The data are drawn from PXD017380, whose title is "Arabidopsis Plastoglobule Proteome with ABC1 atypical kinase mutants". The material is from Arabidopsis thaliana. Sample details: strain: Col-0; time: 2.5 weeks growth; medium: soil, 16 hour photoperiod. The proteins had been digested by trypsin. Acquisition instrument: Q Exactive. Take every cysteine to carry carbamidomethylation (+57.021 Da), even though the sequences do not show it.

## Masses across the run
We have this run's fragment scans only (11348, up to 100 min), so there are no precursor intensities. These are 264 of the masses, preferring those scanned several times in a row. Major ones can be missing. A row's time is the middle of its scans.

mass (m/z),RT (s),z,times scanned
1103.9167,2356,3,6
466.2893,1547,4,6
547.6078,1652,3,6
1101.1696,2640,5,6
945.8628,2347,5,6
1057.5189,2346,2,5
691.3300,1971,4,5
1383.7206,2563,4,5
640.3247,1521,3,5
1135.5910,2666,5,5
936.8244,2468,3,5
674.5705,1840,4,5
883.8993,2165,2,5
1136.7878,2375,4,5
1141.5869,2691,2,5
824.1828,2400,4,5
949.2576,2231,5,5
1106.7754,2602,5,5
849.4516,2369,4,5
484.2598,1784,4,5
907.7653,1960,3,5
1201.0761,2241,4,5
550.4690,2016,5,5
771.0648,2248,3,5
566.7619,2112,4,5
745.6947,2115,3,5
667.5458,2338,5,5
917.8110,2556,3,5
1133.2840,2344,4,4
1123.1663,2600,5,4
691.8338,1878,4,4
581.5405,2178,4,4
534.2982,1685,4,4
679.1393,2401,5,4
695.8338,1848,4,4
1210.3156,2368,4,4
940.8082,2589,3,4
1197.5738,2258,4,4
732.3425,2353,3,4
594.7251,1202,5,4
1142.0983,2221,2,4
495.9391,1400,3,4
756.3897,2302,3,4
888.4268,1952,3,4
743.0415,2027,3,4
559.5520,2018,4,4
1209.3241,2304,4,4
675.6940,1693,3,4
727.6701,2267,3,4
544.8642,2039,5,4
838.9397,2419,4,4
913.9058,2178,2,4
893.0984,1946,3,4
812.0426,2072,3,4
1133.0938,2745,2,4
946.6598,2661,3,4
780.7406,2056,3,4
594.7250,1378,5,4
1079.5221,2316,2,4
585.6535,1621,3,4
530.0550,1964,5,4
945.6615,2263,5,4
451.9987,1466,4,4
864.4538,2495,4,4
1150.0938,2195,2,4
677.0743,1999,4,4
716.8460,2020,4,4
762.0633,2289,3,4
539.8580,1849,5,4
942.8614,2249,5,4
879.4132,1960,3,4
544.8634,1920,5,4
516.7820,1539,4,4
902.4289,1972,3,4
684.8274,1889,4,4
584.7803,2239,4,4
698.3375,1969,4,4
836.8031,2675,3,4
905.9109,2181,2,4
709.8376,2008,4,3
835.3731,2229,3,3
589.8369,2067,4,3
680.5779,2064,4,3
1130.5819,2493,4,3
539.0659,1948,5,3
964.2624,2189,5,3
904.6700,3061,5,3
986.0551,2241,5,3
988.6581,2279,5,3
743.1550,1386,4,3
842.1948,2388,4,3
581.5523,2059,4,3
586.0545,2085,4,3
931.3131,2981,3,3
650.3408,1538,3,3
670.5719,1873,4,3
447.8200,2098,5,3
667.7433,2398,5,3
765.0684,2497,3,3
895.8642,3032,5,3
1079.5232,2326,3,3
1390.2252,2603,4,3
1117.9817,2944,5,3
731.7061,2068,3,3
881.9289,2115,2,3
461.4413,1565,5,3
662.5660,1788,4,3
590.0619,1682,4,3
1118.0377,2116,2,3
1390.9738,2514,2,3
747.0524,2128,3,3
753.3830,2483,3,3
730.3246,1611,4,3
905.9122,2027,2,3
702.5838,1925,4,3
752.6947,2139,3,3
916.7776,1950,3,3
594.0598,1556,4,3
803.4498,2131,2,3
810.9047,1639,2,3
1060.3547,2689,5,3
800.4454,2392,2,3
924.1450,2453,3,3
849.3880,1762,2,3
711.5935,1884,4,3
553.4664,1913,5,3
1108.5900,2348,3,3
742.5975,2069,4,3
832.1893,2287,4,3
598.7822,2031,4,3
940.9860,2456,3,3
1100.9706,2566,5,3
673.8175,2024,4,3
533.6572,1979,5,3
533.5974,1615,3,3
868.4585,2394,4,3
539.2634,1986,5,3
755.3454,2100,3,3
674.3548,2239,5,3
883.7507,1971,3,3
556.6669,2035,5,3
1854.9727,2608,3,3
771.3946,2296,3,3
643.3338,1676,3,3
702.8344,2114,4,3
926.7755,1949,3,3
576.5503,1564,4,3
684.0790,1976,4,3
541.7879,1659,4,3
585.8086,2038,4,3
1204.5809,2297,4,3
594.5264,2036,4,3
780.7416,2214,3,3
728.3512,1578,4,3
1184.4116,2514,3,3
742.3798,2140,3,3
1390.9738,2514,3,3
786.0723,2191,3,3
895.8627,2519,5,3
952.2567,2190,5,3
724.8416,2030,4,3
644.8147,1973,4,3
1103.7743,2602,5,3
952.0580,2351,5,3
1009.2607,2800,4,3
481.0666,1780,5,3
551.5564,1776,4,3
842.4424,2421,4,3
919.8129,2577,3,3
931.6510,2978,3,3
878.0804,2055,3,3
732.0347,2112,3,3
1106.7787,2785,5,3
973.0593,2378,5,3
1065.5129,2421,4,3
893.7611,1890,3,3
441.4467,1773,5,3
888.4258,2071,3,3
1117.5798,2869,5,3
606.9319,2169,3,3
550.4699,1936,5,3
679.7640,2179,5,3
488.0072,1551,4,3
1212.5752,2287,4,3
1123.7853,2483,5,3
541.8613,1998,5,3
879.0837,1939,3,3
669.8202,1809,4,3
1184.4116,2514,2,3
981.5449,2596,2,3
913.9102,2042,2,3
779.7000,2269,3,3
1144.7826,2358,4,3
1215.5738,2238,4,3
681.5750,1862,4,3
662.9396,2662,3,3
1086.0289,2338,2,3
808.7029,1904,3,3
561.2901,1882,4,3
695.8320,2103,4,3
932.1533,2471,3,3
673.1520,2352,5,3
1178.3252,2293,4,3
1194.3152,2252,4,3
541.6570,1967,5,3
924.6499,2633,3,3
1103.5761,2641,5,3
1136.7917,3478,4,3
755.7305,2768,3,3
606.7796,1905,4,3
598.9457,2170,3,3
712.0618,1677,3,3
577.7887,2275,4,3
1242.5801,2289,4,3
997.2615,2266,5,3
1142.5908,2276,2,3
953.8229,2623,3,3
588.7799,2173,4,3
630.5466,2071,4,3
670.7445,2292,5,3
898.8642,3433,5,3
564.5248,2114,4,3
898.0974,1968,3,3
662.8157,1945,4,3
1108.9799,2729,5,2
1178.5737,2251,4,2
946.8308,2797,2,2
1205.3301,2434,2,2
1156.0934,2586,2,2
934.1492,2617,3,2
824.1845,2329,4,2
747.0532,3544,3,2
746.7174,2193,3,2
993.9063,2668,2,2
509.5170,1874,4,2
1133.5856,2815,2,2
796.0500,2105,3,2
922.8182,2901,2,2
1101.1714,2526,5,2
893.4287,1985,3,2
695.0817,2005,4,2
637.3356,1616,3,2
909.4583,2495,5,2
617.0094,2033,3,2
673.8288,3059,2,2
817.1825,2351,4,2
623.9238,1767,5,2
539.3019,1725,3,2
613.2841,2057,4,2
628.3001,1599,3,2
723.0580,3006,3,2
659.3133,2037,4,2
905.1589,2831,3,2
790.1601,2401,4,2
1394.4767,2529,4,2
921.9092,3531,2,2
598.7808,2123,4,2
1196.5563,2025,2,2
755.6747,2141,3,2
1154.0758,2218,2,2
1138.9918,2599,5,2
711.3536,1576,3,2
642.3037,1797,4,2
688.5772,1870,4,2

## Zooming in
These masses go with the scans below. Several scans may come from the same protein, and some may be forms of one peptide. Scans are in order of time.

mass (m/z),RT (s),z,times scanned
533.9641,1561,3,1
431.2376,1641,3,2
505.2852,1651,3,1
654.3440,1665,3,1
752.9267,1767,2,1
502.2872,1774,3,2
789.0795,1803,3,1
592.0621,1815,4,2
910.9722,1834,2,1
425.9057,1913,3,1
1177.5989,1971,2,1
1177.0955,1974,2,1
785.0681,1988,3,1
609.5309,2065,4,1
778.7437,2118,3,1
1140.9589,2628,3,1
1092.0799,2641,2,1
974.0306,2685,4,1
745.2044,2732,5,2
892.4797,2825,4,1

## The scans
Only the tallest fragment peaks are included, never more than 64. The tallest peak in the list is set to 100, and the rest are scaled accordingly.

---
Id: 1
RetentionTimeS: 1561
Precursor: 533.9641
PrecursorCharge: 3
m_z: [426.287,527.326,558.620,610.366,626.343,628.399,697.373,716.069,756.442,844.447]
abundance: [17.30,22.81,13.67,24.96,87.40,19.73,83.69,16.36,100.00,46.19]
Peptide call: GRVITTQFASNIHR (prob. 90%)
From: Ribonuclease J (RNJ, Q84W56)
Peak labels: 426.29 is b(4) | 527.33 is b(5) | 610.37 is b(6)-H2O | 626.34 is y(5) | 697.37 is y(6) | 756.44 is b(7) | 844.45 is y(7)

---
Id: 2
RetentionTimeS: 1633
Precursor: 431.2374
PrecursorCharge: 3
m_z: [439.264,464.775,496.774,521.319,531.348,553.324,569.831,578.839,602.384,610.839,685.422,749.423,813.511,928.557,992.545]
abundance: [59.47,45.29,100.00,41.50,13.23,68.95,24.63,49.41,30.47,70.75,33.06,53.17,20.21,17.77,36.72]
Peptide call: ADIDKM[Oxidation]ATGLIK (prob. 99%)
From: Elongation factor G, chloroplastic (CPEFG, Q9SI75)
Peak labels: 439.26 is y(8)++ | 464.78 is y(9)-CH4SO++ | 496.77 is y(9)++ | 521.32 is y(10)-CH4SO++ | 531.35 is y(5) | 553.32 is y(10)++ | 602.38 is y(6) | 610.84 is y(11)++ | 685.42 is y(7)-CH4SO | 749.42 is y(7) | 992.55 is y(9)

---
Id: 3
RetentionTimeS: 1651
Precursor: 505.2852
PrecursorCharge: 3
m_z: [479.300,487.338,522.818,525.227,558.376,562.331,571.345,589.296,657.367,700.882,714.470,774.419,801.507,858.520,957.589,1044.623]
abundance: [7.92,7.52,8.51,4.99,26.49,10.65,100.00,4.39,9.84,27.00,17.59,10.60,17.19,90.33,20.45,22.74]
Peptide call: LSGDPSVGSGVAALRK (prob. 99%)
From: Ribonuclease J (RNJ, Q84W56)
Peak labels: 479.30 is y(10)++ | 487.34 is y(4) | 522.82 is y(11)++ | 558.38 is y(5) | 562.33 is y(12)-H2O++ | 571.35 is y(12)++ | 657.37 is y(14)++ | 700.88 is y(15)++ | 714.47 is y(7) | 801.51 is y(8) | 858.52 is y(9) | 957.59 is y(10) | 1044.62 is y(11)

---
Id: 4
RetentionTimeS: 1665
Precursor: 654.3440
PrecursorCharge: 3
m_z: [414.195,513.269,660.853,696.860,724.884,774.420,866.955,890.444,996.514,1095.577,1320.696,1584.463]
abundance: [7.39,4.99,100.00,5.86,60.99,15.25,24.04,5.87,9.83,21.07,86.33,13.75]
Peptide call: VEANVGAPQVNYRESISK (prob. 90%)
From: Elongation factor G, chloroplastic (CPEFG, Q9SI75)
Peak labels: 414.20 is b(4) | 513.27 is b(5) | 660.85 is y(11)++ | 724.88 is y(13)++ | 774.42 is y(14)++ | 866.96 is y(16)++ | 996.51 is y(8) | 1095.58 is y(9) | 1320.70 is y(11)

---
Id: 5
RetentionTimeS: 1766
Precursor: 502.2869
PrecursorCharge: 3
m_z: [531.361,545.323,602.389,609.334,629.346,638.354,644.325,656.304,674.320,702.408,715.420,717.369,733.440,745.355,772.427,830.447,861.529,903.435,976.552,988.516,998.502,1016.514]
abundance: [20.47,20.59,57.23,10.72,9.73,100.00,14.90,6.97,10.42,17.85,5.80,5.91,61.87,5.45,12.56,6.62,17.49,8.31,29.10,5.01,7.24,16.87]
Peptide call: TKADIDKMATGLIK (prob. 99%)
From: Elongation factor G, chloroplastic (CPEFG, Q9SI75)
Peak labels: 545.32 is y(10)++ | 602.39 is y(6) | 629.35 is y(12)-H2O++ | 638.35 is y(12)++ | 644.33 is b(6) | 702.41 is y(13)++ | 715.42 is y(7)-H2O | 733.44 is y(7) | 772.43 is b(7) | 861.53 is y(8) | 976.55 is y(9)

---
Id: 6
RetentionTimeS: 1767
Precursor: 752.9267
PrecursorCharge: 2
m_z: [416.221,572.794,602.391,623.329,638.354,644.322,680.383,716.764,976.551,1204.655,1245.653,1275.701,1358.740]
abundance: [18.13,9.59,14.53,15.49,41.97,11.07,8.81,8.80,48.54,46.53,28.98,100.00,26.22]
Same neutral mass as scan 5, at another charge and at about the same time. The peaks in common include that scan's b(6), y(6), y(9) and y(12)++.
Peptide call: TKADIDKMATGLIK (prob. 99%)
From: Elongation factor G, chloroplastic (CPEFG, Q9SI75)
Peak labels: 602.39 is y(6) | 623.33 is b(12)++ | 638.35 is y(12)++ | 644.32 is b(6) | 976.55 is y(9) | 1204.66 is y(11) | 1245.65 is b(12) | 1275.70 is y(12) | 1358.74 is b(13)

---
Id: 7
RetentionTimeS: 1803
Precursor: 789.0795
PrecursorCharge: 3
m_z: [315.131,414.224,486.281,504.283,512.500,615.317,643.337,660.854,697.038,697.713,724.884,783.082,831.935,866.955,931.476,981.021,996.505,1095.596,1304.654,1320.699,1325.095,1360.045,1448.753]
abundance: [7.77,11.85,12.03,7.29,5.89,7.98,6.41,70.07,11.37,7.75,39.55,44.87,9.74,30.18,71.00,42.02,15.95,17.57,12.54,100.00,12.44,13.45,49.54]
Relative to scan 4, the neutral mass is about 404.21 Da heavier. Shared peaks include scan 4's y(8), y(9), y(11), y(11)++, y(13)++ and y(16)++.
Peptide call: EFKVEANVGAPQVNYRESISK (prob. 90%)
From: Elongation factor G, chloroplastic (CPEFG, Q9SI75)
Peak labels: 315.13 is internal EAN | 504.28 is b(4) | 615.32 is b(5)-H2O | 660.85 is y(11)++ | 697.04 is y(19)+++ | 724.88 is y(13)++ | 783.08 is parent-H2O+++ | 866.96 is y(16)++ | 931.48 is y(17)++ | 981.02 is y(18)++ | 996.51 is y(8) | 1095.60 is y(9) | 1320.70 is y(11) | 1448.75 is y(13)

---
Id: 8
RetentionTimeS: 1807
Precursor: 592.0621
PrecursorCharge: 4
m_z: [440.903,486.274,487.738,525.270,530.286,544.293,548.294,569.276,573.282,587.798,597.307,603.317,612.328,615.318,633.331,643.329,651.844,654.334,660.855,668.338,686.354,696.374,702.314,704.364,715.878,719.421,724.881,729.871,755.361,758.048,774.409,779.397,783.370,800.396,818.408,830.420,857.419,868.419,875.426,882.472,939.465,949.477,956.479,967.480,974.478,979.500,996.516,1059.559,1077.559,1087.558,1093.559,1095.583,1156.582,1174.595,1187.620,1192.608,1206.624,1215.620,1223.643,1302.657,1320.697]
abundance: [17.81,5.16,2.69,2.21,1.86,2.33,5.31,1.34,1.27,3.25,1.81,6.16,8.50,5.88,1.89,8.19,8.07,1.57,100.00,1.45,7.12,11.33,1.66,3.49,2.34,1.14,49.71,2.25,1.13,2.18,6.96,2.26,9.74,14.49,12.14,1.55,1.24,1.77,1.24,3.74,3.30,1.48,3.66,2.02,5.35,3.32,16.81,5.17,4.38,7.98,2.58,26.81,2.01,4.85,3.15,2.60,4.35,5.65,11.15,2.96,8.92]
Same neutral mass as scan 7, at another charge and at about the same time. Shared peaks include that scan's y(8), y(9), y(11), y(11)++ and y(13)++.
Peptide call: EFKVEANVGAPQVNYRESISK (prob. 99%)
From: Elongation factor G, chloroplastic (CPEFG, Q9SI75)
Peak labels: 440.90 is y(11)+++ | 486.27 is b(4)-H2O | 548.29 is y(9)++ | 603.32 is y(10)-H2O++ | 612.33 is y(10)++ | 615.32 is b(5)-H2O | 633.33 is b(5) | 651.84 is y(11)-H2O++ | 660.86 is y(11)++ | 686.35 is b(6)-H2O | 696.37 is y(12)++ | 704.36 is b(6) | 715.88 is y(13)-H2O++ | 724.88 is y(13)++ | 774.41 is y(14)++ | 800.40 is b(7)-H2O | 818.41 is b(7) | 882.47 is y(7) | 956.48 is b(9)-H2O | 996.52 is y(8) | 1095.58 is y(9) | 1206.62 is y(10)-NH3 | 1223.64 is y(10) | 1320.70 is y(11)

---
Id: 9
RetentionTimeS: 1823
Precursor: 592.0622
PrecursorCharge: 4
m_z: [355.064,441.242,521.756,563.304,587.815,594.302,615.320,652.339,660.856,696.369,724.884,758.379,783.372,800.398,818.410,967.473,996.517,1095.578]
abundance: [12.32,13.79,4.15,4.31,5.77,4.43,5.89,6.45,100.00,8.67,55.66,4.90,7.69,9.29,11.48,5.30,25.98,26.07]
Same precursor as scan 8 and at about the same time. Recurring here: scan 8's b(7), y(8), y(9), y(11)++, y(12)++ and y(13)++.
Peptide call: EFKVEANVGAPQVNYRESISK (prob. 90%)
From: Elongation factor G, chloroplastic (CPEFG, Q9SI75)
Peak labels: 563.30 is y(5) | 587.82 is parent-NH3++++ | 615.32 is b(5)-H2O | 652.34 is y(11)-NH3++ | 660.86 is y(11)++ | 696.37 is y(12)++ | 724.88 is y(13)++ | 800.40 is b(7)-H2O | 818.41 is b(7) | 996.52 is y(8) | 1095.58 is y(9)

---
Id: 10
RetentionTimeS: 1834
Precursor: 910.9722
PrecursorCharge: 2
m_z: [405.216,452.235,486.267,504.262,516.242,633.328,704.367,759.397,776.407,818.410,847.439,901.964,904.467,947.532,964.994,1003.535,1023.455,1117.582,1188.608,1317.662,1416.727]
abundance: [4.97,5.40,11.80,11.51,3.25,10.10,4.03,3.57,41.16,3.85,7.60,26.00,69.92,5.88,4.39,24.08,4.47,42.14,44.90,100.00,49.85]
Relative to scan 8, the neutral mass is about 544.29 Da lighter. Recurring here: scan 8's b(5), b(6) and b(7). Shifted by that mass: that scan's y(11) to 776.41 (y(6) here).
Peptide call: EFKVEANVGAPQVNYR (prob. 99%)
From: Elongation factor G, chloroplastic (CPEFG, Q9SI75)
Peak labels: 405.22 is b(3) | 486.27 is b(4)-H2O | 633.33 is b(5) | 704.37 is b(6) | 776.41 is y(6) | 818.41 is b(7) | 847.44 is y(7) | 901.96 is parent-H2O++ | 904.47 is y(8) | 1003.54 is y(9) | 1117.58 is y(10) | 1188.61 is y(11) | 1317.66 is y(12) | 1416.73 is y(13)

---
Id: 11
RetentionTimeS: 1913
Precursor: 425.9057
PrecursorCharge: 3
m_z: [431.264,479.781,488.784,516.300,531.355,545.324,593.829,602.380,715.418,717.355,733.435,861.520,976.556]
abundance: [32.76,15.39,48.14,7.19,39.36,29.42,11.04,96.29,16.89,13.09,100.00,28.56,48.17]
Against scan 2, the neutral mass is about 16.00 Da lighter. Shared peaks include scan 2's y(5) and y(6). Shifted by that mass, divided by the ion's charge: scan 2's y(7) to 733.44, y(8)++ to 431.26, y(9) to 976.56, y(9)++ to 488.78, y(10)++ to 545.32.
Peptide call: ADIDKMATGLIK (prob. 99%)
From: Elongation factor G, chloroplastic (CPEFG, Q9SI75)
Peak labels: 431.26 is y(8)++ | 479.78 is y(9)-H2O++ | 488.78 is y(9)++ | 531.36 is y(5) | 545.32 is y(10)++ | 593.83 is y(11)-H2O++ | 602.38 is y(6) | 715.42 is y(7)-H2O | 733.44 is y(7) | 861.52 is y(8) | 976.56 is y(9)

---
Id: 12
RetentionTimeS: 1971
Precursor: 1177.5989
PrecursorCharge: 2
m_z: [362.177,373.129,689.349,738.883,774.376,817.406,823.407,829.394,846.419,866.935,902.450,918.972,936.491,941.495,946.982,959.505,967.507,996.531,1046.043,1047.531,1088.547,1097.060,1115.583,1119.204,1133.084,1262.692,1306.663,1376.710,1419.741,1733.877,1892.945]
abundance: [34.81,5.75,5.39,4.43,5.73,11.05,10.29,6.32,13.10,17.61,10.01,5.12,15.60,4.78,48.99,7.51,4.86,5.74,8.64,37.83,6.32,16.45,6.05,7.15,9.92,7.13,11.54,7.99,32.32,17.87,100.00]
Peptide call: FDVVPQHIQNQLSSKDQEVAA with an M+1 precursor (prob. 90%)
From: Elongation factor G, chloroplastic (CPEFG, Q9SI75)
Peak labels: 362.18 is b(3) | 823.41 is b(7) | 829.39 is y(8)-H2O | 918.97 is b(16)++ | 936.49 is b(8) | 946.98 is y(17)++ | 1046.04 is y(19)++ | 1047.53 is y(10) | 1088.55 is b(19)-NH3++ | 1097.06 is b(19)++ | 1306.66 is b(11) | 1419.74 is b(12) | 1892.95 is y(17)

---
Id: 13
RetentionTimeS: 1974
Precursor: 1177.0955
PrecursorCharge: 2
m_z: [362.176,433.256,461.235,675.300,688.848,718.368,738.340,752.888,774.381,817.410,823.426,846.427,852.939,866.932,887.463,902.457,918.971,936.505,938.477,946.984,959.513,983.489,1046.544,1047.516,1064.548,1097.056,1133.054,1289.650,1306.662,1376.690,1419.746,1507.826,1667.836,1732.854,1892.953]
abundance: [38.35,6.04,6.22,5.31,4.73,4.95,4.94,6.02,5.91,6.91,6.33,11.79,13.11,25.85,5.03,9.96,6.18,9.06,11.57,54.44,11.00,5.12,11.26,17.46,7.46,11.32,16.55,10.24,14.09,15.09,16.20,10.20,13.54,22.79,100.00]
Peptide call: FDVVPQHIQNQLSSKDQEVAA (prob. 99%)
From: Elongation factor G, chloroplastic (CPEFG, Q9SI75)
Peak labels: 362.18 is b(3) | 461.24 is b(4) | 718.37 is internal PQHIQN | 823.43 is b(7) | 852.94 is b(15)-NH3++ | 918.97 is b(16)++ | 936.51 is b(8) | 938.48 is y(17)-NH3++ | 946.98 is y(17)++ | 1046.54 is b(9)-H2O | 1047.52 is y(10) | 1064.55 is b(9) | 1097.06 is b(19)++ | 1289.65 is y(12) | 1306.66 is b(11) | 1419.75 is b(12) | 1667.84 is y(15) | 1892.95 is y(17)

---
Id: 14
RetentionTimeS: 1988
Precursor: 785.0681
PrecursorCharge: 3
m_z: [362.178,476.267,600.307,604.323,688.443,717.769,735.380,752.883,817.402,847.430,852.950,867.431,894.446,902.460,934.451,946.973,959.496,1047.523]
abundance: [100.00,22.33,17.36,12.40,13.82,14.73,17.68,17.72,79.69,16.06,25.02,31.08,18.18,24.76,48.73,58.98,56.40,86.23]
Same neutral mass as scan 13, in a different charge state and at about the same time. The peaks in common include scan 13's b(3), y(10) and y(17)++.
Peptide call: FDVVPQHIQNQLSSKDQEVAA (prob. 90%)
From: Elongation factor G, chloroplastic (CPEFG, Q9SI75)
Peak labels: 362.18 is b(3) | 476.27 is internal PQHI | 604.32 is internal PQHIQ | 847.43 is y(8) | 852.95 is b(15)-NH3++ | 934.45 is y(9) | 946.97 is y(17)++ | 1047.52 is y(10)

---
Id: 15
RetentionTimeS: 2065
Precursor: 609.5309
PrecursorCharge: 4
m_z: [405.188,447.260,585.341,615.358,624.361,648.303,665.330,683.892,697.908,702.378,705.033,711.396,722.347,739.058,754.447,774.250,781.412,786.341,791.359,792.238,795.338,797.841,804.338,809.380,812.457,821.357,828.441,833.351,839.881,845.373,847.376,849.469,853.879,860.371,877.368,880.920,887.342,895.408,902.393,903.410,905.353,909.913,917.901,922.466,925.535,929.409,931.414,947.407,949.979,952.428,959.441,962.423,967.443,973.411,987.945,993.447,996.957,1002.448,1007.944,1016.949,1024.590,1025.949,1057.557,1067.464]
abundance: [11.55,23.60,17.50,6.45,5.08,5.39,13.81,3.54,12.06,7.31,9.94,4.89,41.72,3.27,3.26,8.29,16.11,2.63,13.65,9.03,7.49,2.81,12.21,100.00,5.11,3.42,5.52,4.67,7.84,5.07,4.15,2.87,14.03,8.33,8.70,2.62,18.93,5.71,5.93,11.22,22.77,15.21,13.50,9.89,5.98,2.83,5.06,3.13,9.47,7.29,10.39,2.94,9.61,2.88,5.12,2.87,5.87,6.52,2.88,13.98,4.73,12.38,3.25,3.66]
Peptide call: none found

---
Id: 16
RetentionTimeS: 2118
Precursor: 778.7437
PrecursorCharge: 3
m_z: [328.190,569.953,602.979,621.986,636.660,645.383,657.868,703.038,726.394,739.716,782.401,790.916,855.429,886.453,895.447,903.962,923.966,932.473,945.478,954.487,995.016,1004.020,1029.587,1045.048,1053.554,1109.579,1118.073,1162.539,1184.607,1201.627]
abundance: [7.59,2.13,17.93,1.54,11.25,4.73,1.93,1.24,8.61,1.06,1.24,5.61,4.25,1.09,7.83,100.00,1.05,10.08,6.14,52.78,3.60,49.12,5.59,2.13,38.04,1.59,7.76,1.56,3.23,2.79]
Peptide call: VEVVTPEEHLGDVIGDLNSRR (prob. 99%)
From: Elongation factor G, chloroplastic (CPEFG, Q9SI75)
Peak labels: 328.19 is b(3) | 645.38 is y(5) | 657.87 is y(12)++ | 726.39 is y(13)++ | 782.40 is y(14)-NH3++ | 790.92 is y(14)++ | 855.43 is y(15)++ | 895.45 is y(16)-NH3++ | 903.96 is y(16)++ | 945.48 is y(17)-H2O++ | 954.49 is y(17)++ | 995.02 is y(18)-H2O++ | 1004.02 is y(18)++ | 1029.59 is y(9) | 1045.05 is y(19)-NH3++ | 1053.55 is y(19)++ | 1118.07 is y(20)++ | 1184.61 is y(11)-NH3 | 1201.63 is y(11)

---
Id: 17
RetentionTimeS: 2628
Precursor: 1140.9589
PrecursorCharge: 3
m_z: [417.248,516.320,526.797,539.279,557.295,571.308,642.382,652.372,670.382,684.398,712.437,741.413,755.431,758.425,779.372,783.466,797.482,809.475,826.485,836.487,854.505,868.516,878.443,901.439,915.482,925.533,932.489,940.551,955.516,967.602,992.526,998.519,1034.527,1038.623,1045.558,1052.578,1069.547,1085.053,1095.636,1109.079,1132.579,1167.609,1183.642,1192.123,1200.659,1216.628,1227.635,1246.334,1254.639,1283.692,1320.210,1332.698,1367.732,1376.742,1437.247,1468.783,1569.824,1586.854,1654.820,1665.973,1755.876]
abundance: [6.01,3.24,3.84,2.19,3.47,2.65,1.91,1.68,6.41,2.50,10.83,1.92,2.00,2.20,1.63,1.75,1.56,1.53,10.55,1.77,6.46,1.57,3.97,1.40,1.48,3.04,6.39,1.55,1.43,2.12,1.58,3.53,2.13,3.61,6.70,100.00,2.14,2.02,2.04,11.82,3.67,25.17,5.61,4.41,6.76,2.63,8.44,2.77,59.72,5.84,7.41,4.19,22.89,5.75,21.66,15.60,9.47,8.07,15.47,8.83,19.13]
Peptide call: VALTGDIIALAGLKDTITGETLSDPENPVVLER (prob. 99%)
From: Elongation factor G, chloroplastic (CPEFG, Q9SI75)
Peak labels: 417.25 is y(3) | 516.32 is y(4) | 526.80 is y(9)++ | 539.28 is b(6)-H2O | 557.30 is b(6) | 642.38 is a(7) | 652.37 is b(7)-H2O | 670.38 is b(7) | 712.44 is y(6) | 783.47 is b(8) | 826.49 is y(7) | 836.49 is b(9)-H2O | 854.51 is b(9) | 878.44 is y(16)++ | 955.52 is y(8) | 1034.53 is y(19)-NH3++ | 1038.62 is b(11) | 1052.58 is y(9) | 1095.64 is b(12) | 1167.61 is y(10) | 1192.12 is y(22)++ | 1227.64 is y(23)++ | 1254.64 is y(11) | 1367.73 is y(12) | 1468.78 is y(13) | 1654.82 is y(15) | 1665.97 is b(17) | 1755.88 is y(16)

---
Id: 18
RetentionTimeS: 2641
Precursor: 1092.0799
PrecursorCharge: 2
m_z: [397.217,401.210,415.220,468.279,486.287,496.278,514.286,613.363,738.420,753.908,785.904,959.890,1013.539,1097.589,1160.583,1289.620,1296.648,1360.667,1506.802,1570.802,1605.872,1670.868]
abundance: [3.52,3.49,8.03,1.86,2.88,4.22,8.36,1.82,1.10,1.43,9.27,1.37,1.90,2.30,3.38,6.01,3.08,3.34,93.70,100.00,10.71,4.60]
Peptide call: VVDSLVPLAEM[Oxidation]FQYVSTLR (prob. 90%)
From: Elongation factor G, chloroplastic (CPEFG, Q9SI75)
Peak labels: 401.21 is b(4) | 415.22 is internal VDSL | 496.28 is b(5)-H2O | 514.29 is b(5) | 613.36 is b(6) | 738.42 is y(6) | 753.91 is y(13)-CH4SO++ | 785.90 is y(13)++ | 1013.54 is y(8) | 1160.58 is y(9) | 1289.62 is y(10) | 1360.67 is y(11) | 1506.80 is y(13)-CH4SO | 1570.80 is y(13) | 1605.87 is y(14)-CH4SO

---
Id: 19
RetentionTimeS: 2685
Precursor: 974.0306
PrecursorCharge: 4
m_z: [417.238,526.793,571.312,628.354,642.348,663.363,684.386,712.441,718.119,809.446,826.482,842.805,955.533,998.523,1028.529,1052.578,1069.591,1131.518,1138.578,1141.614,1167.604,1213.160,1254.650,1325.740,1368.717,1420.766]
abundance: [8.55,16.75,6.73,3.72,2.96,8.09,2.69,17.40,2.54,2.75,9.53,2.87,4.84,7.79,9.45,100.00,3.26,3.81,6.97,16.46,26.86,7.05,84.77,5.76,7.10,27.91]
Peptide call: EDVKVALTGDIIALAGLKDTITGETLSDPENPVVLER with an M+1 precursor (prob. 90%)
From: Elongation factor G, chloroplastic (CPEFG, Q9SI75)
Peak labels: 526.79 is y(9)++ | 571.31 is b(5) | 642.35 is b(6) | 712.44 is y(6) | 826.48 is y(7) | 955.53 is y(8) | 1028.53 is b(10) | 1052.58 is y(9) | 1141.61 is b(11) | 1167.60 is y(10) | 1325.74 is b(13) | 1420.77 is b(28)++

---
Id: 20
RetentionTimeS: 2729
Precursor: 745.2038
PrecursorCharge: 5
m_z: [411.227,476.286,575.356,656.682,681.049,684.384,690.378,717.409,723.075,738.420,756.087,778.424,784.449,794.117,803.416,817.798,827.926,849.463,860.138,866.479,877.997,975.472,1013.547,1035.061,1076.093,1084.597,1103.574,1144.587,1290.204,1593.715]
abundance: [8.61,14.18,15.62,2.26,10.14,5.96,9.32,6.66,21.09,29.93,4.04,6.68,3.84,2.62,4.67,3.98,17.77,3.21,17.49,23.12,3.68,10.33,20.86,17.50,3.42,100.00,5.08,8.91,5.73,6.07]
Peptide call: RGQINSFGDKPGGLKVVDSLVPLAEMFQYVSTLR (prob. 90%)
From: Elongation factor G, chloroplastic (CPEFG, Q9SI75)
Peak labels: 411.23 is internal PLAE | 476.29 is y(4) | 575.36 is y(5) | 690.38 is b(20)+++ | 738.42 is y(6) | 778.42 is b(15)++ | 803.42 is b(7) | 849.46 is y(7)-NH3 | 860.14 is b(25)+++ | 866.48 is y(7) | 975.47 is b(9) | 1013.55 is y(8) | 1035.06 is b(20)++ | 1076.09 is b(21)-NH3++ | 1084.60 is b(21)++ | 1103.57 is b(10) | 1144.59 is y(9)

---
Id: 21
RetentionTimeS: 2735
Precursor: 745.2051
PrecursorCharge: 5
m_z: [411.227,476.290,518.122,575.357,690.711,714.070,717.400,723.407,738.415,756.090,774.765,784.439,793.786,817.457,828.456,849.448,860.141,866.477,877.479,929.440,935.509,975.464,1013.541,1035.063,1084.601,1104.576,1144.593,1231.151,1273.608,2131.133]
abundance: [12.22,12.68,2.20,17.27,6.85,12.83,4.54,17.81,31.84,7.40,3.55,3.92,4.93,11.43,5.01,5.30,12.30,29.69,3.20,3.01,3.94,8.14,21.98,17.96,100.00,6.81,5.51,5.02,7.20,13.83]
The same precursor as scan 20 and at about the same time. Recurring here: scan 20's b(21)++, b(25)+++, y(4), y(5), y(6), y(7), y(8) and y(9).
Peptide call: RGQINSFGDKPGGLKVVDSLVPLAEMFQYVSTLR (prob. 90%)
From: Elongation factor G, chloroplastic (CPEFG, Q9SI75)
Peak labels: 411.23 is internal PLAE | 476.29 is y(4) | 575.36 is y(5) | 723.41 is b(21)+++ | 738.42 is y(6) | 849.45 is y(7)-NH3 | 860.14 is b(25)+++ | 866.48 is y(7) | 877.48 is b(17)++ | 975.46 is b(9) | 1013.54 is y(8) | 1035.06 is b(20)++ | 1084.60 is b(21)++ | 1144.59 is y(9) | 1273.61 is y(10)

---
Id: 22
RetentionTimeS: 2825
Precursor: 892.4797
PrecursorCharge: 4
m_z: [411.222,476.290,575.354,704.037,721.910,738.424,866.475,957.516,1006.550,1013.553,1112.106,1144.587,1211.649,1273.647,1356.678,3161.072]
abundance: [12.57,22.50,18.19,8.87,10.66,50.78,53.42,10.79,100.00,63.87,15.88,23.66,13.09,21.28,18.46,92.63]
Peptide call: GQINSFGDKPGGLKVVDSLVPLAEMFQYVSTLR with an M+1 precursor (prob. 90%)
From: Elongation factor G, chloroplastic (CPEFG, Q9SI75)
Peak labels: 476.29 is y(4) | 575.35 is y(5) | 738.42 is y(6) | 866.48 is y(7) | 1006.55 is b(20)++ | 1013.55 is y(8) | 1144.59 is y(9) | 1211.65 is b(24)++ | 1273.65 is y(10)

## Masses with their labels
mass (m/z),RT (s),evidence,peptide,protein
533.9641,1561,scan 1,GRVITTQFASNIHR,RNJ
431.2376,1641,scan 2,ADIDKM[Oxidation]ATGLIK,CPEFG
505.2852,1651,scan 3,LSGDPSVGSGVAALRK,RNJ
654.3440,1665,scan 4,VEANVGAPQVNYRESISK,CPEFG
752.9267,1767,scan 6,TKADIDKMATGLIK,CPEFG
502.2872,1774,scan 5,TKADIDKMATGLIK,CPEFG
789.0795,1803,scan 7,EFKVEANVGAPQVNYRESISK,CPEFG
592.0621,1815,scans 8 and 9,EFKVEANVGAPQVNYRESISK,CPEFG
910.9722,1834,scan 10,EFKVEANVGAPQVNYR,CPEFG
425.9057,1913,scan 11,ADIDKMATGLIK,CPEFG
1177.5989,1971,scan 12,FDVVPQHIQNQLSSKDQEVAA with an M+1 precursor,CPEFG
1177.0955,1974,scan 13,FDVVPQHIQNQLSSKDQEVAA,CPEFG
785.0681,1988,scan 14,FDVVPQHIQNQLSSKDQEVAA,CPEFG
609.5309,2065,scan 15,unlabelled,-
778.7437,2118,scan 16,VEVVTPEEHLGDVIGDLNSRR,CPEFG
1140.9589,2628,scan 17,VALTGDIIALAGLKDTITGETLSDPENPVVLER,CPEFG
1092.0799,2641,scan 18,VVDSLVPLAEM[Oxidation]FQYVSTLR,CPEFG
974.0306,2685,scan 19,EDVKVALTGDIIALAGLKDTITGETLSDPENPVVLER with an M+1 precursor,CPEFG
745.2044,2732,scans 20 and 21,RGQINSFGDKPGGLKVVDSLVPLAEMFQYVSTLR,CPEFG
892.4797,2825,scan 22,GQINSFGDKPGGLKVVDSLVPLAEMFQYVSTLR with an M+1 precursor,CPEFG

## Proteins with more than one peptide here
- Scans 1 and 3: 2 peptides of Ribonuclease J (RNJ, Q84W56). These scans cover residues 328-341 and 678-693 of its 911 residues.
- Scans 2, 4, 5, 6, 7, 8, 9, 10, 11, 12, 13, 14, 16, 17, 18, 19, 20, 21 and 22: 12 peptides of Elongation factor G, chloroplastic (CPEFG, Q9SI75). These scans cover residues 451-487, 503-516, 555-575, 694-747 and 763-783 of its 783 residues.